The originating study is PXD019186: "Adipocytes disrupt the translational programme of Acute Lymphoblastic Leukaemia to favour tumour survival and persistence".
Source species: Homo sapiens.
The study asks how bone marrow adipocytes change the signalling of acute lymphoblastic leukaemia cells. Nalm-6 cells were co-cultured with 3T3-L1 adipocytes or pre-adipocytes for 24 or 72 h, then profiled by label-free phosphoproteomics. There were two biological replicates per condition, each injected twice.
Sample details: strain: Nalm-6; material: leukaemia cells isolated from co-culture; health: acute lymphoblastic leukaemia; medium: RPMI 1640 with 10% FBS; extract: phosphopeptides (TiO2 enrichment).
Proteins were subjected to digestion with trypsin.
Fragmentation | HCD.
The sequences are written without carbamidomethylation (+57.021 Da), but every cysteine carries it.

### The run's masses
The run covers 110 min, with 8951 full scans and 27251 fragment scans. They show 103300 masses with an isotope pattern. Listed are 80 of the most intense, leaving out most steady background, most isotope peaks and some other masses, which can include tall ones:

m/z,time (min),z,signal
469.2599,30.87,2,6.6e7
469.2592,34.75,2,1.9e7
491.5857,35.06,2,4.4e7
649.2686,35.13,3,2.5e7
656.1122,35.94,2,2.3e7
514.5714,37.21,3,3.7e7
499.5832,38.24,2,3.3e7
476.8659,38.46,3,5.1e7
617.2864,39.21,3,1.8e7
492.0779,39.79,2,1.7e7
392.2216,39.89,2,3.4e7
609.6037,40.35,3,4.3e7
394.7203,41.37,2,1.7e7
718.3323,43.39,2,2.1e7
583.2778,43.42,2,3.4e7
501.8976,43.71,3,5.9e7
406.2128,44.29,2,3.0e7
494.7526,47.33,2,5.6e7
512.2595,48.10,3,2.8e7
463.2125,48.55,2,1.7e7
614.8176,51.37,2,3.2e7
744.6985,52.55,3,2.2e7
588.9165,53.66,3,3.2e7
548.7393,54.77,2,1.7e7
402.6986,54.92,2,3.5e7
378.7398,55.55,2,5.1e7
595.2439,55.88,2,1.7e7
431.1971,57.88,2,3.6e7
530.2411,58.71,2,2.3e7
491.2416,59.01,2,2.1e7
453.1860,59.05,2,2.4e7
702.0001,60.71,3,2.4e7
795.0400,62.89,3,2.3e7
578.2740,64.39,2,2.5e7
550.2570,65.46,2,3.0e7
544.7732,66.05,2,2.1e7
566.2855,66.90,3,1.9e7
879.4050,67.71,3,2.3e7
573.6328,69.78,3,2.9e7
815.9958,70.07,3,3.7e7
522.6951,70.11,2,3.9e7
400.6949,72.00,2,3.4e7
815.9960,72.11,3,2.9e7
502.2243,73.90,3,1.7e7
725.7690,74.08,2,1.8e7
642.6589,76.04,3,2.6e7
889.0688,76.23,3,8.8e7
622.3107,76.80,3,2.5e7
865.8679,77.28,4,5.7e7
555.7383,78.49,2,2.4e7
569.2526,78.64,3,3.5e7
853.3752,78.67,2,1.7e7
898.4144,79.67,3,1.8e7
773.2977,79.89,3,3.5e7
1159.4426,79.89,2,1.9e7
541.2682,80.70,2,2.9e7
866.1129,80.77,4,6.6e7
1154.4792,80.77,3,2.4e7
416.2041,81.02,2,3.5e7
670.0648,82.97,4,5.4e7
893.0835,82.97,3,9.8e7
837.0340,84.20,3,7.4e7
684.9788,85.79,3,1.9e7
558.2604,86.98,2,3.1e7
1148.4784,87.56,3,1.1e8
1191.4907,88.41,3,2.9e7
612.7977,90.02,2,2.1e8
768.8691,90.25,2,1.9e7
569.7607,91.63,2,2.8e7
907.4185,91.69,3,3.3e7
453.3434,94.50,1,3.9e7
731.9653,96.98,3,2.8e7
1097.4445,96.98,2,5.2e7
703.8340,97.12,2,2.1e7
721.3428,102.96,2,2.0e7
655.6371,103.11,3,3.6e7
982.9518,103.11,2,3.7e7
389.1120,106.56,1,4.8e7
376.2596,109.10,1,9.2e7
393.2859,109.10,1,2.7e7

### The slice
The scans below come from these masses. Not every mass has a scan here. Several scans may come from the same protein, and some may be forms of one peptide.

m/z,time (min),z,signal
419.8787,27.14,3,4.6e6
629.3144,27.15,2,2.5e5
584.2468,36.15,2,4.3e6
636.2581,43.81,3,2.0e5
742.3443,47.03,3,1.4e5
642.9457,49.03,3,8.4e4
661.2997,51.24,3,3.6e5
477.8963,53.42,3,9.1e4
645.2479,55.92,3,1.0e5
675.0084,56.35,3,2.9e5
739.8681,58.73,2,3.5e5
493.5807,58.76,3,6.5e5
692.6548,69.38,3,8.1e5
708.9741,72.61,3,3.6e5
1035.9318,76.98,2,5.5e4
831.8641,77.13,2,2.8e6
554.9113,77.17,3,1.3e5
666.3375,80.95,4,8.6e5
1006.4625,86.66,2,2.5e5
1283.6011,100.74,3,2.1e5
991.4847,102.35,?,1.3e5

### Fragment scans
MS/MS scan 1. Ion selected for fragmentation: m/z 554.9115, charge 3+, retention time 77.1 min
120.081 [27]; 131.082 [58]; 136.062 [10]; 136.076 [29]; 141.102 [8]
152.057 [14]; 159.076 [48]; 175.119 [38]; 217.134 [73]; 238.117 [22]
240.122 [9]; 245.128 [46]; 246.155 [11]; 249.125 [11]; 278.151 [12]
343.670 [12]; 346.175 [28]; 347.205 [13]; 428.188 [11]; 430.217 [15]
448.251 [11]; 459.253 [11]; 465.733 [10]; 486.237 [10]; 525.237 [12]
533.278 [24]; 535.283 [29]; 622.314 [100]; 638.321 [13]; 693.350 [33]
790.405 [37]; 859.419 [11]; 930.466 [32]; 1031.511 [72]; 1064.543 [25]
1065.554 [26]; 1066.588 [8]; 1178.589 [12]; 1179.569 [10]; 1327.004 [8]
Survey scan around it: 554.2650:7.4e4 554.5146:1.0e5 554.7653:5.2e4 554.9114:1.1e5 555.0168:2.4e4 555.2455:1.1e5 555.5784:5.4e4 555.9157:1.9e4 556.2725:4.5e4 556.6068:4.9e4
Hits: {"SAMPFTAS[Phospho]PASSTTAR": "99%"}
From: PDZ and LIM domain protein 1 (PDLIM1, O00151)
Peak identities:
120.081 [27] = imm F; 131.082 [58] = a2+; 136.062 [10] = ?; 136.076 [29] = ?; 141.102 [8] = ?
152.057 [14] = ?; 159.076 [48] = b2+; 175.119 [38] = y1+; 217.134 [73] = internal PF-CO; 238.117 [22] = ?
240.122 [9] = ?; 245.128 [46] = internal PF; 246.155 [11] = y2+; 249.125 [11] = internal FT; 278.151 [12] = ?
343.670 [12] = ?; 346.175 [28] = internal PFT; 347.205 [13] = y3+; 428.188 [11] = ?; 430.217 [15] = y9-H3PO4++
448.251 [11] = y4+; 459.253 [11] = ?; 465.733 [10] = y10-H3PO4++; 486.237 [10] = ?; 525.237 [12] = ?
533.278 [24] = ?; 535.283 [29] = y5+; 622.314 [100] = y6+; 638.321 [13] = y13-H3PO4++; 693.350 [33] = y7+
790.405 [37] = y8+; 859.419 [11] = y9-H3PO4+; 930.466 [32] = y10-H3PO4+; 1031.511 [72] = y11-H3PO4+; 1064.543 [25] = ?
1065.554 [26] = ?; 1066.588 [8] = ?; 1178.589 [12] = y12-H3PO4+; 1179.569 [10] = ?; 1327.004 [8] = ?

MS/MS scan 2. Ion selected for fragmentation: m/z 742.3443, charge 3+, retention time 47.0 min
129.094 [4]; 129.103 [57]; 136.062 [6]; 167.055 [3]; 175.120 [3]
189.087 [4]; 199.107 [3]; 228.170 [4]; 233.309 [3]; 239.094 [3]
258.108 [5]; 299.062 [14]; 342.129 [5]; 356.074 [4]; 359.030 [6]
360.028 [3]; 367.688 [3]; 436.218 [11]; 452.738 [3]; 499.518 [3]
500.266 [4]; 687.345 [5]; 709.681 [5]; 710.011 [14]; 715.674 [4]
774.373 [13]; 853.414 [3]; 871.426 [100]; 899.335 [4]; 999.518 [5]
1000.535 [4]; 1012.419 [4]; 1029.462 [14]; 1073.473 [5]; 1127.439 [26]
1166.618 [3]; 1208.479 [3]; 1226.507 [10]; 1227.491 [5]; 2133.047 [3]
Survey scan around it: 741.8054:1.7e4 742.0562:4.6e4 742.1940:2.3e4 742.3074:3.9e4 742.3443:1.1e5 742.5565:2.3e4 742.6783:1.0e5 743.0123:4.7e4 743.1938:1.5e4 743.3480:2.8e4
Hits: {"SRSGS[Phospho]SQELDVKPSASPQER": "25%", "S[Phospho]RSGSSQELDVKPSASPQER": "25%", "SRSGSS[Phospho]QELDVKPSASPQER": "20%", "SRS[Phospho]GSSQELDVKPSASPQER": "20%"}
The doubt is over which residue is modified.
From: Serine/arginine repetitive matrix protein 2 (SRRM2, Q9UQ35)
Peak identities, assuming the first:
129.094 [4] = ?; 129.103 [57] = ?; 136.062 [6] = ?; 167.055 [3] = ?; 175.120 [3] = y1+
189.087 [4] = ?; 199.107 [3] = ?; 228.170 [4] = internal VK; 233.309 [3] = ?; 239.094 [3] = ?
258.108 [5] = internal QE; 299.062 [14] = ?; 342.129 [5] = ?; 356.074 [4] = ?; 359.030 [6] = ?
360.028 [3] = ?; 367.688 [3] = ?; 436.218 [11] = y8++; 452.738 [3] = ?; 499.518 [3] = ?
500.266 [4] = y9++; 687.345 [5] = y6+; 709.681 [5] = p-H3PO4+++; 710.011 [14] = ?; 715.674 [4] = ?
774.373 [13] = y7+; 853.414 [3] = y8-H2O+; 871.426 [100] = y8+; 899.335 [4] = b8+; 999.518 [5] = y9+
1000.535 [4] = ?; 1012.419 [4] = b9+; 1029.462 [14] = b10-H3PO4+; 1073.473 [5] = ?; 1127.439 [26] = b10+
1166.618 [3] = ?; 1208.479 [3] = b11-H2O+; 1226.507 [10] = b11+; 1227.491 [5] = ?; 2133.047 [3] = ?

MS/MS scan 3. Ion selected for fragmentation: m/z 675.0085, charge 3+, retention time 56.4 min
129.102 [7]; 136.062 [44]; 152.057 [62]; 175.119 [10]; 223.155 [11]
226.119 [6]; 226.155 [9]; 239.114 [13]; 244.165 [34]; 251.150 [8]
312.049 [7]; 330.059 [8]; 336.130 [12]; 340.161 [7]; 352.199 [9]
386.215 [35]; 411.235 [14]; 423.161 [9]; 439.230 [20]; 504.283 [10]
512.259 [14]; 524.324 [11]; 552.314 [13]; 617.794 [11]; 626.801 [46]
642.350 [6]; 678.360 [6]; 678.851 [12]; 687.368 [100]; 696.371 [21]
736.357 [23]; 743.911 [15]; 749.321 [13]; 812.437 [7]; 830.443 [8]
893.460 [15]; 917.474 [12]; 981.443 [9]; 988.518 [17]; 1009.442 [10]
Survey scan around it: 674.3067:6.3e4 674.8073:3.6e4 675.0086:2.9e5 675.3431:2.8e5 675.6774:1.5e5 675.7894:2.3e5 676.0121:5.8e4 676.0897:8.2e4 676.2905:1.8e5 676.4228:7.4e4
Hits: {"VTTHIPQTPVRPET[Phospho]PNR": "50%", "VTTHIPQT[Phospho]PVRPETPNR": "40%"}
The doubt is over which residue is modified.
From: Transcription initiation factor TFIID subunit 3 (TAF3, Q5VWG9)
Peak identities, assuming the first:
129.102 [7] = ?; 136.062 [44] = ?; 152.057 [62] = ?; 175.119 [10] = y1+; 223.155 [11] = ?
226.119 [6] = ?; 226.155 [9] = ?; 239.114 [13] = ?; 244.165 [34] = ?; 251.150 [8] = ?
312.049 [7] = ?; 330.059 [8] = ?; 336.130 [12] = ?; 340.161 [7] = internal TTH; 352.199 [9] = internal THI
386.215 [35] = y3+; 411.235 [14] = a4+; 423.161 [9] = ?; 439.230 [20] = b4+; 504.283 [10] = ?
512.259 [14] = ?; 524.324 [11] = a5+; 552.314 [13] = b5+; 617.794 [11] = ?; 626.801 [46] = ?
642.350 [6] = p-H3PO4+++; 678.360 [6] = ?; 678.851 [12] = ?; 687.368 [100] = y12-H3PO4++; 696.371 [21] = ?
736.357 [23] = y12++; 743.911 [15] = y13-H3PO4++; 749.321 [13] = ?; 812.437 [7] = y14-H3PO4++; 830.443 [8] = ?
893.460 [15] = ?; 917.474 [12] = ?; 981.443 [9] = ?; 988.518 [17] = ?; 1009.442 [10] = ?

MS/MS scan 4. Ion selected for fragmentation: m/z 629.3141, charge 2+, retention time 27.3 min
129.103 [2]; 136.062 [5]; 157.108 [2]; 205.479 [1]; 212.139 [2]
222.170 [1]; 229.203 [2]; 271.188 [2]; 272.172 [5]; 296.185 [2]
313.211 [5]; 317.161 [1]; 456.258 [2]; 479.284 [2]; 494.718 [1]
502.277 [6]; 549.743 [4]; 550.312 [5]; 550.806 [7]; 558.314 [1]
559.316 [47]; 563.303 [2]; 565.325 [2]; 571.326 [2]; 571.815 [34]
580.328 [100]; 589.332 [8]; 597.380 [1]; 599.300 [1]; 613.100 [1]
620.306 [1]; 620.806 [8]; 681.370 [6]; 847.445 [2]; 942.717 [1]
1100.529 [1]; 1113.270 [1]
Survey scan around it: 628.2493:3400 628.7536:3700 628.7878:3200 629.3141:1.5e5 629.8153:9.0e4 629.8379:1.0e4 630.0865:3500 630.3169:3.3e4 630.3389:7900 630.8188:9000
Hits: {"RRPS[Phospho]PQPSPR": "99%"}
From: Serine/arginine repetitive matrix protein 2 (SRRM2, Q9UQ35)
Peak identities:
129.103 [2] = ?; 136.062 [5] = ?; 157.108 [2] = y1-H2O+; 205.479 [1] = ?; 212.139 [2] = ?
222.170 [1] = ?; 229.203 [2] = ?; 271.188 [2] = ?; 272.172 [5] = y2+; 296.185 [2] = b2-NH3+
313.211 [5] = b2+; 317.161 [1] = ?; 456.258 [2] = y4+; 479.284 [2] = b4-H3PO4+; 494.718 [1] = ?
502.277 [6] = y9-H3PO4++; 549.743 [4] = ?; 550.312 [5] = ?; 550.806 [7] = ?; 558.314 [1] = ?
559.316 [47] = ?; 563.303 [2] = ?; 565.325 [2] = ?; 571.326 [2] = ?; 571.815 [34] = ?
580.328 [100] = p-H3PO4++; 589.332 [8] = ?; 597.380 [1] = ?; 599.300 [1] = ?; 613.100 [1] = ?
620.306 [1] = p-H2O++; 620.806 [8] = p-NH3++; 681.370 [6] = y6+; 847.445 [2] = y8-H3PO4+; 942.717 [1] = ?
1100.529 [1] = ?; 1113.270 [1] = ?

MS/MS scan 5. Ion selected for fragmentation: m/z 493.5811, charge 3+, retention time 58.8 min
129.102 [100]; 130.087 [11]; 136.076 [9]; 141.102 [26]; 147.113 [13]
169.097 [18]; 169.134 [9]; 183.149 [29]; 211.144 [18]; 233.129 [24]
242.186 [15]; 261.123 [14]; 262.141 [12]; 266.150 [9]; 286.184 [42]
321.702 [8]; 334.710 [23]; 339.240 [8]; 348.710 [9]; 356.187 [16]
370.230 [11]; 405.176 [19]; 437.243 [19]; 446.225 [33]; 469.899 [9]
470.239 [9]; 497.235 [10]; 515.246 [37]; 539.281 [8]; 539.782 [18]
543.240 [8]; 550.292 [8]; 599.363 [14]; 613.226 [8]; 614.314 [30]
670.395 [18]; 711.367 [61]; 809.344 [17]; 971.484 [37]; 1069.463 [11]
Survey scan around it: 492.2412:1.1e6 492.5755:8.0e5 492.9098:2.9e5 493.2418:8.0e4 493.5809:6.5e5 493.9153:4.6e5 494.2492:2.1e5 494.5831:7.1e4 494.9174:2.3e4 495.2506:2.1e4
Hits: {"APLKPYPVS[Phospho]PSDK": "98%"}
From: Isoleucine--tRNA ligase, cytoplasmic (IARS1, P41252)
Peak identities:
129.102 [100] = y1-H2O+; 130.087 [11] = y1-NH3+; 136.076 [9] = imm Y; 141.102 [26] = a2+; 147.113 [13] = y1+
169.097 [18] = b2+; 169.134 [9] = ?; 183.149 [29] = internal PL-CO; 211.144 [18] = internal PL; 233.129 [24] = internal PY-CO
242.186 [15] = internal LK; 261.123 [14] = internal PY; 262.141 [12] = y2+; 266.150 [9] = ?; 286.184 [42] = ?
321.702 [8] = ?; 334.710 [23] = ?; 339.240 [8] = internal PLK; 348.710 [9] = ?; 356.187 [16] = y7-H3PO4++
370.230 [11] = ?; 405.176 [19] = y7++; 437.243 [19] = ?; 446.225 [33] = y4+; 469.899 [9] = y12+++
470.239 [9] = ?; 497.235 [10] = ?; 515.246 [37] = y5-H3PO4+; 539.281 [8] = ?; 539.782 [18] = ?
543.240 [8] = ?; 550.292 [8] = y10-H3PO4++; 599.363 [14] = ?; 613.226 [8] = y5+; 614.314 [30] = y6-H3PO4+
670.395 [18] = b6+; 711.367 [61] = y7-H3PO4+; 809.344 [17] = y7+; 971.484 [37] = y9-H3PO4+; 1069.463 [11] = y9+

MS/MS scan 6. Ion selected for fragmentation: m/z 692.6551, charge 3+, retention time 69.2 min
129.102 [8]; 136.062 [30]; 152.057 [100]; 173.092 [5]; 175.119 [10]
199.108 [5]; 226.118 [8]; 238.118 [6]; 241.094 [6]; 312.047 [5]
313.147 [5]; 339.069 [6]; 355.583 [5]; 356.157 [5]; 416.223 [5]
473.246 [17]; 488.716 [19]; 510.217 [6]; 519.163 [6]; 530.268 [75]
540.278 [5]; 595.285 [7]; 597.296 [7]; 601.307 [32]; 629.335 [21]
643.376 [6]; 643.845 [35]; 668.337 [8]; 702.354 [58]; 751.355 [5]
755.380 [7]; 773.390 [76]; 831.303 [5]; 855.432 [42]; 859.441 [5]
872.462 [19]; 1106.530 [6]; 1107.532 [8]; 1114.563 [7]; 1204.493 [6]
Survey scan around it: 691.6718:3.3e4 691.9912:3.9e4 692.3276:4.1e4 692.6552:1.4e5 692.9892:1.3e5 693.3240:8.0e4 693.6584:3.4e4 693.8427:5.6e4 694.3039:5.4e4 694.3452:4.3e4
Hits: {"NGS[Phospho]PTPAGSLGGGAVATAGGPGSR": "75%", "NGSPT[Phospho]PAGSLGGGAVATAGGPGSR": "10%"}
The doubt is over which residue is modified.
From: Protein FAM117B (FAM117B, Q6P1L5)
Peak identities, assuming the first:
129.102 [8] = ?; 136.062 [30] = ?; 152.057 [100] = ?; 173.092 [5] = internal AT; 175.119 [10] = y1+
199.108 [5] = internal PT; 226.118 [8] = internal PAG; 238.118 [6] = ?; 241.094 [6] = b3-H3PO4+; 312.047 [5] = ?
313.147 [5] = ?; 339.069 [6] = b3+; 355.583 [5] = ?; 356.157 [5] = ?; 416.223 [5] = y4+
473.246 [17] = y5+; 488.716 [19] = ?; 510.217 [6] = ?; 519.163 [6] = b5-H2O+; 530.268 [75] = y6+
540.278 [5] = ?; 595.285 [7] = ?; 597.296 [7] = ?; 601.307 [32] = y7+; 629.335 [21] = ?
643.376 [6] = ?; 643.845 [35] = ?; 668.337 [8] = ?; 702.354 [58] = y8+; 751.355 [5] = ?
755.380 [7] = y9-H2O+; 773.390 [76] = y9+; 831.303 [5] = b9-H2O+; 855.432 [42] = y10-NH3+; 859.441 [5] = ?
872.462 [19] = y10+; 1106.530 [6] = b14-H3PO4+; 1107.532 [8] = ?; 1114.563 [7] = y14+; 1204.493 [6] = b14+

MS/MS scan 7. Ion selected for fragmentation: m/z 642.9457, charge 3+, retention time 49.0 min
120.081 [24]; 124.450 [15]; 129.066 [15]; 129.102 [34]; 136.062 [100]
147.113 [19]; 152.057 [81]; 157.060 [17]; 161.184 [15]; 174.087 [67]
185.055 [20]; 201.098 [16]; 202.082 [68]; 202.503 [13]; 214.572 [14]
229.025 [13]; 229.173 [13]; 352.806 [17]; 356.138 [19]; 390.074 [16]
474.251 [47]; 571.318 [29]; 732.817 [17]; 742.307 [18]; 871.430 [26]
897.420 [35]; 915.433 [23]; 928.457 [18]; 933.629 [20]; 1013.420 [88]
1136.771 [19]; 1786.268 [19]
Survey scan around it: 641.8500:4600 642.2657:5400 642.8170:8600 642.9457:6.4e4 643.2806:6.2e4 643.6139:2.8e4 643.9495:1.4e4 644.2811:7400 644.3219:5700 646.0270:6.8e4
Hits: {"NSNFSVQHPSSTS[Phospho]PTEK": "65%", "NSNFSVQHPSST[Phospho]SPTEK": "10%", "NSNFSVQHPSS[Phospho]TSPTEK": "10%"}
The doubt is over which residue is modified.
From: DNA excision repair protein ERCC-6 (ERCC6, Q03468)
Peak identities, assuming the first:
120.081 [24] = imm F; 124.450 [15] = ?; 129.066 [15] = ?; 129.102 [34] = y1-H2O+; 136.062 [100] = ?
147.113 [19] = y1+; 152.057 [81] = ?; 157.060 [17] = ?; 161.184 [15] = ?; 174.087 [67] = a2+
185.055 [20] = b2-NH3+; 201.098 [16] = ?; 202.082 [68] = b2+; 202.503 [13] = ?; 214.572 [14] = ?
229.025 [13] = ?; 229.173 [13] = ?; 352.806 [17] = ?; 356.138 [19] = ?; 390.074 [16] = ?
474.251 [47] = y4+; 571.318 [29] = ?; 732.817 [17] = y13++; 742.307 [18] = y6+; 871.430 [26] = ?
897.420 [35] = ?; 915.433 [23] = y9-H3PO4+; 928.457 [18] = ?; 933.629 [20] = ?; 1013.420 [88] = y9+
1136.771 [19] = ?; 1786.268 [19] = ?

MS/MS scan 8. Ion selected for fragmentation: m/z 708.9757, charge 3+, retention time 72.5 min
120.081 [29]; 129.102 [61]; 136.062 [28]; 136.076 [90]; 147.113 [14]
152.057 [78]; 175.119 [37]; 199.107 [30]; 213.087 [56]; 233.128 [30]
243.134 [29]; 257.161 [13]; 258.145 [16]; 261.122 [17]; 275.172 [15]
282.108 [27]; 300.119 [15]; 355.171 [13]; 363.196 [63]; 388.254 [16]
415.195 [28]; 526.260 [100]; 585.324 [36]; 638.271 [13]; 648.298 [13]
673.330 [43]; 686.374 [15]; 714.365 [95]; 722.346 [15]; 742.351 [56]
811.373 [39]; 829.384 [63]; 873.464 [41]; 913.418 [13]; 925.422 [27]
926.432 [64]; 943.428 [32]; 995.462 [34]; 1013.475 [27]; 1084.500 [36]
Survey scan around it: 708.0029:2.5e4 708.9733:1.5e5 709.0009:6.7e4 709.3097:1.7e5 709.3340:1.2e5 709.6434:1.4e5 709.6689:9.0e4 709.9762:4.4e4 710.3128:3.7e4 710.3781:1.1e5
Hits: {"KLDVEEPDSANSS[Phospho]FYSTR": "95%"}
From: Nuclear mitotic apparatus protein 1 (NUMA1, Q14980)
Peak identities:
120.081 [29] = imm F; 129.102 [61] = ?; 136.062 [28] = ?; 136.076 [90] = imm Y; 147.113 [14] = ?
152.057 [78] = ?; 175.119 [37] = y1+; 199.107 [30] = ?; 213.087 [56] = internal PD; 233.128 [30] = ?
243.134 [29] = ?; 257.161 [13] = ?; 258.145 [16] = ?; 261.122 [17] = ?; 275.172 [15] = ?
282.108 [27] = internal PDS-H2O; 300.119 [15] = internal PDS; 355.171 [13] = ?; 363.196 [63] = y3+; 388.254 [16] = ?
415.195 [28] = y7-H3PO4++; 526.260 [100] = y4+; 585.324 [36] = b5+; 638.271 [13] = ?; 648.298 [13] = ?
673.330 [43] = y5+; 686.374 [15] = a6+; 714.365 [95] = b6+; 722.346 [15] = ?; 742.351 [56] = y6-H3PO4+
811.373 [39] = ?; 829.384 [63] = y7-H3PO4+; 873.464 [41] = ?; 913.418 [13] = ?; 925.422 [27] = ?
926.432 [64] = b8+; 943.428 [32] = y8-H3PO4+; 995.462 [34] = b9-H2O+; 1013.475 [27] = b9+; 1084.500 [36] = b10+

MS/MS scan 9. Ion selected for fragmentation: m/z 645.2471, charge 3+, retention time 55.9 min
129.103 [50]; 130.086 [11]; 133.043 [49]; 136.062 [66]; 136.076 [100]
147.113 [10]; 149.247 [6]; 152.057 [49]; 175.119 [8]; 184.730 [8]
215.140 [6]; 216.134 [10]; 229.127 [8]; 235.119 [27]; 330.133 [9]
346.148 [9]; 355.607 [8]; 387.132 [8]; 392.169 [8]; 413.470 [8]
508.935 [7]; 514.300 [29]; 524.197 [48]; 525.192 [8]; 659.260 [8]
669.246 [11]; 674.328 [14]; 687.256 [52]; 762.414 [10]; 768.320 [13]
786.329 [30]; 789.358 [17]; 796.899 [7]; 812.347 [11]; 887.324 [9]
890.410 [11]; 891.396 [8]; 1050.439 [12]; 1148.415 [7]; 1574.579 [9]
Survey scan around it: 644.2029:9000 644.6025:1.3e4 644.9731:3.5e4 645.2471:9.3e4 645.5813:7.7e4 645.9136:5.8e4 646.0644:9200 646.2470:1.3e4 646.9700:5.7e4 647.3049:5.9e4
Hits: {"HPECYVCTDCGT[Phospho]NLK": "99%"}
From: PDZ and LIM domain protein 1 (PDLIM1, O00151)
Peak identities:
129.103 [50] = y1-H2O+; 130.086 [11] = y1-NH3+; 133.043 [49] = imm C(cam); 136.062 [66] = ?; 136.076 [100] = imm Y
147.113 [10] = y1+; 149.247 [6] = ?; 152.057 [49] = ?; 175.119 [8] = ?; 184.730 [8] = ?
215.140 [6] = ?; 216.134 [10] = ?; 229.127 [8] = ?; 235.119 [27] = b2+; 330.133 [9] = ?
346.148 [9] = b3-H2O+; 355.607 [8] = ?; 387.132 [8] = internal PEC; 392.169 [8] = ?; 413.470 [8] = ?
508.935 [7] = ?; 514.300 [29] = y5-H3PO4+; 524.197 [48] = b4+; 525.192 [8] = ?; 659.260 [8] = a5+
669.246 [11] = b5-H2O+; 674.328 [14] = y6-H3PO4+; 687.256 [52] = b5+; 762.414 [10] = ?; 768.320 [13] = b6-H2O+
786.329 [30] = b6+; 789.358 [17] = y7-H3PO4+; 796.899 [7] = ?; 812.347 [11] = ?; 887.324 [9] = ?
890.410 [11] = y8-H3PO4+; 891.396 [8] = ?; 1050.439 [12] = y9-H3PO4+; 1148.415 [7] = y9+; 1574.579 [9] = ?

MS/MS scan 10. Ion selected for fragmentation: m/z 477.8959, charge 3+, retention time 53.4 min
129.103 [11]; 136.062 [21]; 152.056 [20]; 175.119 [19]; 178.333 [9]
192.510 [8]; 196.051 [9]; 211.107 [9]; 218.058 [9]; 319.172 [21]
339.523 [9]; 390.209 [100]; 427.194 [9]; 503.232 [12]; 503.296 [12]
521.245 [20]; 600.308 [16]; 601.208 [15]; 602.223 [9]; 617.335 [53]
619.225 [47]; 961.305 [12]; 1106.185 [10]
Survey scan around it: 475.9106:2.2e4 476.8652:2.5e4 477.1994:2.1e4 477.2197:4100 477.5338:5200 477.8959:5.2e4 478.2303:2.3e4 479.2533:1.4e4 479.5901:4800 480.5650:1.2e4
Hits: {"S[Phospho]AHATAPVNIAGSR": "75%", "SAHAT[Phospho]APVNIAGSR": "15%"}
The doubt is over which residue is modified.
From: Serine/arginine repetitive matrix protein 2 (SRRM2, Q9UQ35)
Peak identities, assuming the first:
129.103 [11] = ?; 136.062 [21] = ?; 152.056 [20] = ?; 175.119 [19] = y1+; 178.333 [9] = ?
192.510 [8] = ?; 196.051 [9] = ?; 211.107 [9] = ?; 218.058 [9] = ?; 319.172 [21] = y3+
339.523 [9] = ?; 390.209 [100] = y4+; 427.194 [9] = ?; 503.232 [12] = ?; 503.296 [12] = y5+
521.245 [20] = b6-H3PO4+; 600.308 [16] = y6-NH3+; 601.208 [15] = b6-H2O+; 602.223 [9] = ?; 617.335 [53] = y6+
619.225 [47] = b6+; 961.305 [12] = ?; 1106.185 [10] = ?

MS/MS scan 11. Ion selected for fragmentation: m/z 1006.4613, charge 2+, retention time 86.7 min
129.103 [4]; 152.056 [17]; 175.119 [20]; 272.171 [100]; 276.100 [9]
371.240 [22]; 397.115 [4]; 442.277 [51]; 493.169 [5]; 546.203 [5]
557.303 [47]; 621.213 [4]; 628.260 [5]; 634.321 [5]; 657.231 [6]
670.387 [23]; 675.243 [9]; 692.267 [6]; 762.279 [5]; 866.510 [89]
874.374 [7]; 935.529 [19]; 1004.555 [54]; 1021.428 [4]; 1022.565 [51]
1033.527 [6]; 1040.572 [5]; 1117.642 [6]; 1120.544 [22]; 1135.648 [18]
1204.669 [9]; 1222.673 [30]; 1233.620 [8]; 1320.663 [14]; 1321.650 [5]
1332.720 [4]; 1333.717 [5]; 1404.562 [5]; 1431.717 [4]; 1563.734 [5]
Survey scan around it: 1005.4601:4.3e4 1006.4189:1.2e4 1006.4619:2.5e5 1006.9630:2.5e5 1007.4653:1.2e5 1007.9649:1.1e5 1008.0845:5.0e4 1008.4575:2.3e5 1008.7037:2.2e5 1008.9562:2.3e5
Hits: {"AGM[Oxidation]SSNQSISS[Phospho]PVLDAVPR": "99%"}
From: Serine/arginine repetitive matrix protein 2 (SRRM2, Q9UQ35)
Peak identities:
129.103 [4] = ?; 152.056 [17] = ?; 175.119 [20] = y1+; 272.171 [100] = y2+; 276.100 [9] = b3+
371.240 [22] = y3+; 397.115 [4] = ?; 442.277 [51] = y4+; 493.169 [5] = ?; 546.203 [5] = b6-H2O+
557.303 [47] = y5+; 621.213 [4] = ?; 628.260 [5] = ?; 634.321 [5] = ?; 657.231 [6] = ?
670.387 [23] = y6+; 675.243 [9] = b7-NH3+; 692.267 [6] = b7+; 762.279 [5] = b8-NH3+; 866.510 [89] = y8+
874.374 [7] = b9-H2O+; 935.529 [19] = y9-H3PO4+; 1004.555 [54] = ?; 1021.428 [4] = ?; 1022.565 [51] = y10-H3PO4+
1033.527 [6] = ?; 1040.572 [5] = ?; 1117.642 [6] = ?; 1120.544 [22] = y10+; 1135.648 [18] = y11-H3PO4+
1204.669 [9] = ?; 1222.673 [30] = y12-H3PO4+; 1233.620 [8] = y11+; 1320.663 [14] = y12+; 1321.650 [5] = ?
1332.720 [4] = ?; 1333.717 [5] = ?; 1404.562 [5] = ?; 1431.717 [4] = ?; 1563.734 [5] = ?

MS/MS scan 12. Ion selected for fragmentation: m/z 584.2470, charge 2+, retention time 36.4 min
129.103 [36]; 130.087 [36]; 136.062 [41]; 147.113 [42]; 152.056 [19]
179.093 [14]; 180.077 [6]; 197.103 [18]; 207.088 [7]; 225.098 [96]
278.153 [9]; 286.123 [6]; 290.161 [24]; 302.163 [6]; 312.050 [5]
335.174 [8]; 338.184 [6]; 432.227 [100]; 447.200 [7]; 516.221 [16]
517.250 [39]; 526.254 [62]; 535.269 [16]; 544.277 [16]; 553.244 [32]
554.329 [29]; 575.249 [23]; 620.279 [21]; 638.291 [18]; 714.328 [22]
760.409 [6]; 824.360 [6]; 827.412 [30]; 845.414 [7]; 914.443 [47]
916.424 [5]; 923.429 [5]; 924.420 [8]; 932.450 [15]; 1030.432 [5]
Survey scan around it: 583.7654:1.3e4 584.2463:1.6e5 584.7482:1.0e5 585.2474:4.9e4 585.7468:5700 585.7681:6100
Hits: {"HSLS[Phospho]GSSPGMK": "50%", "HSLSGSS[Phospho]PGMK": "35%", "HSLSGS[Phospho]SPGMK": "10%"}
The doubt is over which residue is modified.
From: Serine/arginine repetitive matrix protein 2 (SRRM2, Q9UQ35)
Peak identities, assuming the first:
129.103 [36] = y1-H2O+; 130.087 [36] = y1-NH3+; 136.062 [41] = ?; 147.113 [42] = y1+; 152.056 [19] = ?
179.093 [14] = ?; 180.077 [6] = ?; 197.103 [18] = a2+; 207.088 [7] = b2-H2O+; 225.098 [96] = b2+
278.153 [9] = y2+; 286.123 [6] = internal PGM; 290.161 [24] = ?; 302.163 [6] = ?; 312.050 [5] = ?
335.174 [8] = y3+; 338.184 [6] = b3+; 432.227 [100] = y4+; 447.200 [7] = ?; 516.221 [16] = ?
517.250 [39] = ?; 526.254 [62] = ?; 535.269 [16] = ?; 544.277 [16] = ?; 553.244 [32] = ?
554.329 [29] = ?; 575.249 [23] = p-H2O++; 620.279 [21] = ?; 638.291 [18] = b7-H3PO4+; 714.328 [22] = ?
760.409 [6] = ?; 824.360 [6] = ?; 827.412 [30] = ?; 845.414 [7] = y9-H3PO4+; 914.443 [47] = ?
916.424 [5] = ?; 923.429 [5] = ?; 924.420 [8] = ?; 932.450 [15] = y10-H3PO4+; 1030.432 [5] = y10+

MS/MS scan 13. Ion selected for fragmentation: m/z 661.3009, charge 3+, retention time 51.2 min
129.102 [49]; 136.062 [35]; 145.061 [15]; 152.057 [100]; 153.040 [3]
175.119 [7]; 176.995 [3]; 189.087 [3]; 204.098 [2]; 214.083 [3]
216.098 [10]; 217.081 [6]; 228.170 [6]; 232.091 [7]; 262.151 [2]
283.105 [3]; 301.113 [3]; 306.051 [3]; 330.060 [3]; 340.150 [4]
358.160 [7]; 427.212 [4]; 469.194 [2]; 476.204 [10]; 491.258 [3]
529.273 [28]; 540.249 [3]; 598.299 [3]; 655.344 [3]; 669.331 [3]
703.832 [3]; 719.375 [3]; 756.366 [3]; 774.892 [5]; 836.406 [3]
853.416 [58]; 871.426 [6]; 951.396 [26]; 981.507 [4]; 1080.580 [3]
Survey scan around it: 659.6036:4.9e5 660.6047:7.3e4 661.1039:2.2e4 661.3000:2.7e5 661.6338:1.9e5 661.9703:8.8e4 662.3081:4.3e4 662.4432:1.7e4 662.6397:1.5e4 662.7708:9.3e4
Hits: {"SGSSQELDVKPSAS[Phospho]PQER": "95%"}
From: Serine/arginine repetitive matrix protein 2 (SRRM2, Q9UQ35)
Peak identities:
129.102 [49] = ?; 136.062 [35] = ?; 145.061 [15] = b2+; 152.057 [100] = ?; 153.040 [3] = ?
175.119 [7] = y1+; 176.995 [3] = ?; 189.087 [3] = ?; 204.098 [2] = a3+; 214.083 [3] = b3-H2O+
216.098 [10] = internal SQ; 217.081 [6] = ?; 228.170 [6] = internal VK; 232.091 [7] = b3+; 262.151 [2] = ?
283.105 [3] = ?; 301.113 [3] = b4-H2O+; 306.051 [3] = ?; 330.060 [3] = ?; 340.150 [4] = internal ELD-H2O
358.160 [7] = internal ELD; 427.212 [4] = y8-H3PO4++; 469.194 [2] = ?; 476.204 [10] = y8++; 491.258 [3] = y9-H3PO4++
529.273 [28] = y4+; 540.249 [3] = y9++; 598.299 [3] = y5-H3PO4+; 655.344 [3] = ?; 669.331 [3] = y6-H3PO4+
703.832 [3] = y12++; 719.375 [3] = y13-H3PO4++; 756.366 [3] = y7-H3PO4+; 774.892 [5] = ?; 836.406 [3] = ?
853.416 [58] = y8-H3PO4+; 871.426 [6] = ?; 951.396 [26] = y8+; 981.507 [4] = y9-H3PO4+; 1080.580 [3] = y10-H3PO4+

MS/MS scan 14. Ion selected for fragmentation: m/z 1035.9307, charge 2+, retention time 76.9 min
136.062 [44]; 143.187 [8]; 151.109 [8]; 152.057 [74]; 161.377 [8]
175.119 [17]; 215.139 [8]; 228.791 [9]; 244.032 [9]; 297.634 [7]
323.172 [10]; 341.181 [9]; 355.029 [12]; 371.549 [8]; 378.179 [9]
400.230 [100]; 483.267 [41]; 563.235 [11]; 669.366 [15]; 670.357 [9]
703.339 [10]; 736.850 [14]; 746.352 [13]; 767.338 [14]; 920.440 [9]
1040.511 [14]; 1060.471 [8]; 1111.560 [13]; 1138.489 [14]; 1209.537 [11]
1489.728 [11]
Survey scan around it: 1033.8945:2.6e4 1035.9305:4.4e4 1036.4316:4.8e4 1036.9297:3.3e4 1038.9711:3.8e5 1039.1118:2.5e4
Hits: {"[Gln->pyro-Glu]-QGSITS[Phospho]PQANEQSVT[Phospho]PQR": "55%", "[Gln->pyro-Glu]-QGSIT[Phospho]SPQANEQSVT[Phospho]PQR": "25%", "[Gln->pyro-Glu]-QGS[Phospho]ITSPQANEQSVT[Phospho]PQR": "10%"}
The doubt is over which residue is modified.
From: Serine/arginine repetitive matrix protein 2 (SRRM2, Q9UQ35)
Peak identities, assuming the first:
136.062 [44] = ?; 143.187 [8] = ?; 151.109 [8] = ?; 152.057 [74] = ?; 161.377 [8] = ?
175.119 [17] = y1+; 215.139 [8] = internal IT; 228.791 [9] = ?; 244.032 [9] = ?; 297.634 [7] = ?
323.172 [10] = ?; 341.181 [9] = ?; 355.029 [12] = ?; 371.549 [8] = ?; 378.179 [9] = ?
400.230 [100] = y3+; 483.267 [41] = y4-H3PO4+; 563.235 [11] = y4-H2O+; 669.366 [15] = y6-H3PO4+; 670.357 [9] = ?
703.339 [10] = ?; 736.850 [14] = ?; 746.352 [13] = ?; 767.338 [14] = y6+; 920.440 [9] = ?
1040.511 [14] = y9-H3PO4+; 1060.471 [8] = ?; 1111.560 [13] = ?; 1138.489 [14] = y9+; 1209.537 [11] = y10+
1489.728 [11] = ?

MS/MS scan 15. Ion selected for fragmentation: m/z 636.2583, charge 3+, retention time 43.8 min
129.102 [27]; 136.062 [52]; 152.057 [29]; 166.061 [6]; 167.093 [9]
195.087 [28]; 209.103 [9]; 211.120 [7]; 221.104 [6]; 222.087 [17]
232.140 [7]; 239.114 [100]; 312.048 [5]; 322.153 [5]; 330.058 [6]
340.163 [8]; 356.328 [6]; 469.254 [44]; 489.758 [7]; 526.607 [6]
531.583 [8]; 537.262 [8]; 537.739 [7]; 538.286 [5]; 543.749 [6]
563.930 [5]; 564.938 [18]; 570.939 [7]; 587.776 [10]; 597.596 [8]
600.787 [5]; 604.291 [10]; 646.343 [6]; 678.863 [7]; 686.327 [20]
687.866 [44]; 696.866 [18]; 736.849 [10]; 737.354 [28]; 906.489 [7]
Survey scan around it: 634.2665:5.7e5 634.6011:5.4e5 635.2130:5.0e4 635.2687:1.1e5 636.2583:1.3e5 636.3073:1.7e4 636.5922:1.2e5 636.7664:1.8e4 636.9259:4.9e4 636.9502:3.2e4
Hits: {"THTTALAGRS[Phospho]PS[Phospho]PAS[Phospho]GR": "50%", "THTT[Phospho]ALAGRSPS[Phospho]PAS[Phospho]GR": "25%", "THT[Phospho]TALAGRSPS[Phospho]PAS[Phospho]GR": "5%"}
The doubt is over which residue is modified.
From: Serine/arginine repetitive matrix protein 2 (SRRM2, Q9UQ35)
Peak identities, assuming the first:
129.102 [27] = ?; 136.062 [52] = ?; 152.057 [29] = ?; 166.061 [6] = ?; 167.093 [9] = ?
195.087 [28] = ?; 209.103 [9] = ?; 211.120 [7] = a2+; 221.104 [6] = b4++; 222.087 [17] = ?
232.140 [7] = y2+; 239.114 [100] = b2+; 312.048 [5] = ?; 322.153 [5] = b3-H2O+; 330.058 [6] = ?
340.163 [8] = b3+; 356.328 [6] = ?; 469.254 [44] = y5-H3PO4+; 489.758 [7] = b10-H3PO4++; 526.607 [6] = ?
531.583 [8] = ?; 537.262 [8] = ?; 537.739 [7] = ?; 538.286 [5] = b11-H3PO4++; 543.749 [6] = ?
563.930 [5] = ?; 564.938 [18] = ?; 570.939 [7] = ?; 587.776 [10] = ?; 597.596 [8] = ?
600.787 [5] = ?; 604.291 [10] = ?; 646.343 [6] = ?; 678.863 [7] = ?; 686.327 [20] = ?
687.866 [44] = ?; 696.866 [18] = ?; 736.849 [10] = ?; 737.354 [28] = ?; 906.489 [7] = ?

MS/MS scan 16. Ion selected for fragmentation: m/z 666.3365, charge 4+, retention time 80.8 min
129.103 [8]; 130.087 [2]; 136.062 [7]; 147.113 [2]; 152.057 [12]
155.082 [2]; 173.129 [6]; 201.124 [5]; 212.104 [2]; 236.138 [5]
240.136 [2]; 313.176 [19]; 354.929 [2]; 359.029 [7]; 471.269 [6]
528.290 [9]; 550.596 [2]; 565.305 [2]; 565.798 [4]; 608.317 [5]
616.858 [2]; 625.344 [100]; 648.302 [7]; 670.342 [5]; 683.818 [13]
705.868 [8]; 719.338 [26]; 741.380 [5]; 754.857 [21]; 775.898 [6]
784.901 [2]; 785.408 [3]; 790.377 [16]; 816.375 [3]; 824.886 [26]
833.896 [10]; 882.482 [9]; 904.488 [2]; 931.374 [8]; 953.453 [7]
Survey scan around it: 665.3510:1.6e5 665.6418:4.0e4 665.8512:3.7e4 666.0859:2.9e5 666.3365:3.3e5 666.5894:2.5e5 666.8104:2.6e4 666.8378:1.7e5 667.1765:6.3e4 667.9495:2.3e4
Hits: none found

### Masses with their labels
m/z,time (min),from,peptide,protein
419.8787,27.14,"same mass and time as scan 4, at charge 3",RRPS[Phospho]PQPSPR,SRRM2
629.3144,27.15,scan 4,RRPS[Phospho]PQPSPR,SRRM2
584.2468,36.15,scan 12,HSLS[Phospho]GSSPGMK (site uncertain),SRRM2
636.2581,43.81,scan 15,THTTALAGRS[Phospho]PS[Phospho]PAS[Phospho]GR (site uncertain),SRRM2
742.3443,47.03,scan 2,SRSGS[Phospho]SQELDVKPSASPQER (site uncertain),SRRM2
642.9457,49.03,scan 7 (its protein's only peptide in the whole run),NSNFSVQHPSSTS[Phospho]PTEK (site uncertain),ERCC6 (rests on one peptide)
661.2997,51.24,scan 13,SGSSQELDVKPSAS[Phospho]PQER,SRRM2
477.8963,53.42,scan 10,S[Phospho]AHATAPVNIAGSR (site uncertain),SRRM2
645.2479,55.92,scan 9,HPECYVCTDCGT[Phospho]NLK,PDLIM1
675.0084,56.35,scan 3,VTTHIPQTPVRPET[Phospho]PNR (site uncertain),TAF3
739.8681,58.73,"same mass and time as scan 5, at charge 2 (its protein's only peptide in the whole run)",APLKPYPVS[Phospho]PSDK,IARS1 (rests on one peptide)
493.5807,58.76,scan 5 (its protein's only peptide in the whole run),APLKPYPVS[Phospho]PSDK,IARS1 (rests on one peptide)
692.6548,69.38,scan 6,NGS[Phospho]PTPAGSLGGGAVATAGGPGSR (site uncertain),FAM117B
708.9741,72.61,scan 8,KLDVEEPDSANSS[Phospho]FYSTR,NUMA1
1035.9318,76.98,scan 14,[Gln->pyro-Glu]-QGSITS[Phospho]PQANEQSVT[Phospho]PQR (site uncertain),SRRM2
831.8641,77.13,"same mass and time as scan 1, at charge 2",SAMPFTAS[Phospho]PASSTTAR,PDLIM1
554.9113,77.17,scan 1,SAMPFTAS[Phospho]PASSTTAR,PDLIM1
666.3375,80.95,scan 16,unknown,-
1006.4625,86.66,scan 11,AGM[Oxidation]SSNQSISS[Phospho]PVLDAVPR,SRRM2
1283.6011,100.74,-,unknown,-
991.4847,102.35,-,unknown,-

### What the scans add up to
- Scans 1 and 9: 2 peptides of PDZ and LIM domain protein 1 (PDLIM1, O00151). These scans cover residues 123-138 and 280-294 of its 329 residues.
- Scans 2, 4, 10, 11, 12, 13, 14 and 15: 8 peptides of Serine/arginine repetitive matrix protein 2 (SRRM2, Q9UQ35). These scans cover residues 286-302, 852-869, 1394-1412, 1457-1467, 1537-1556, 2343-2356 and 2699-2708 of its 2752 residues.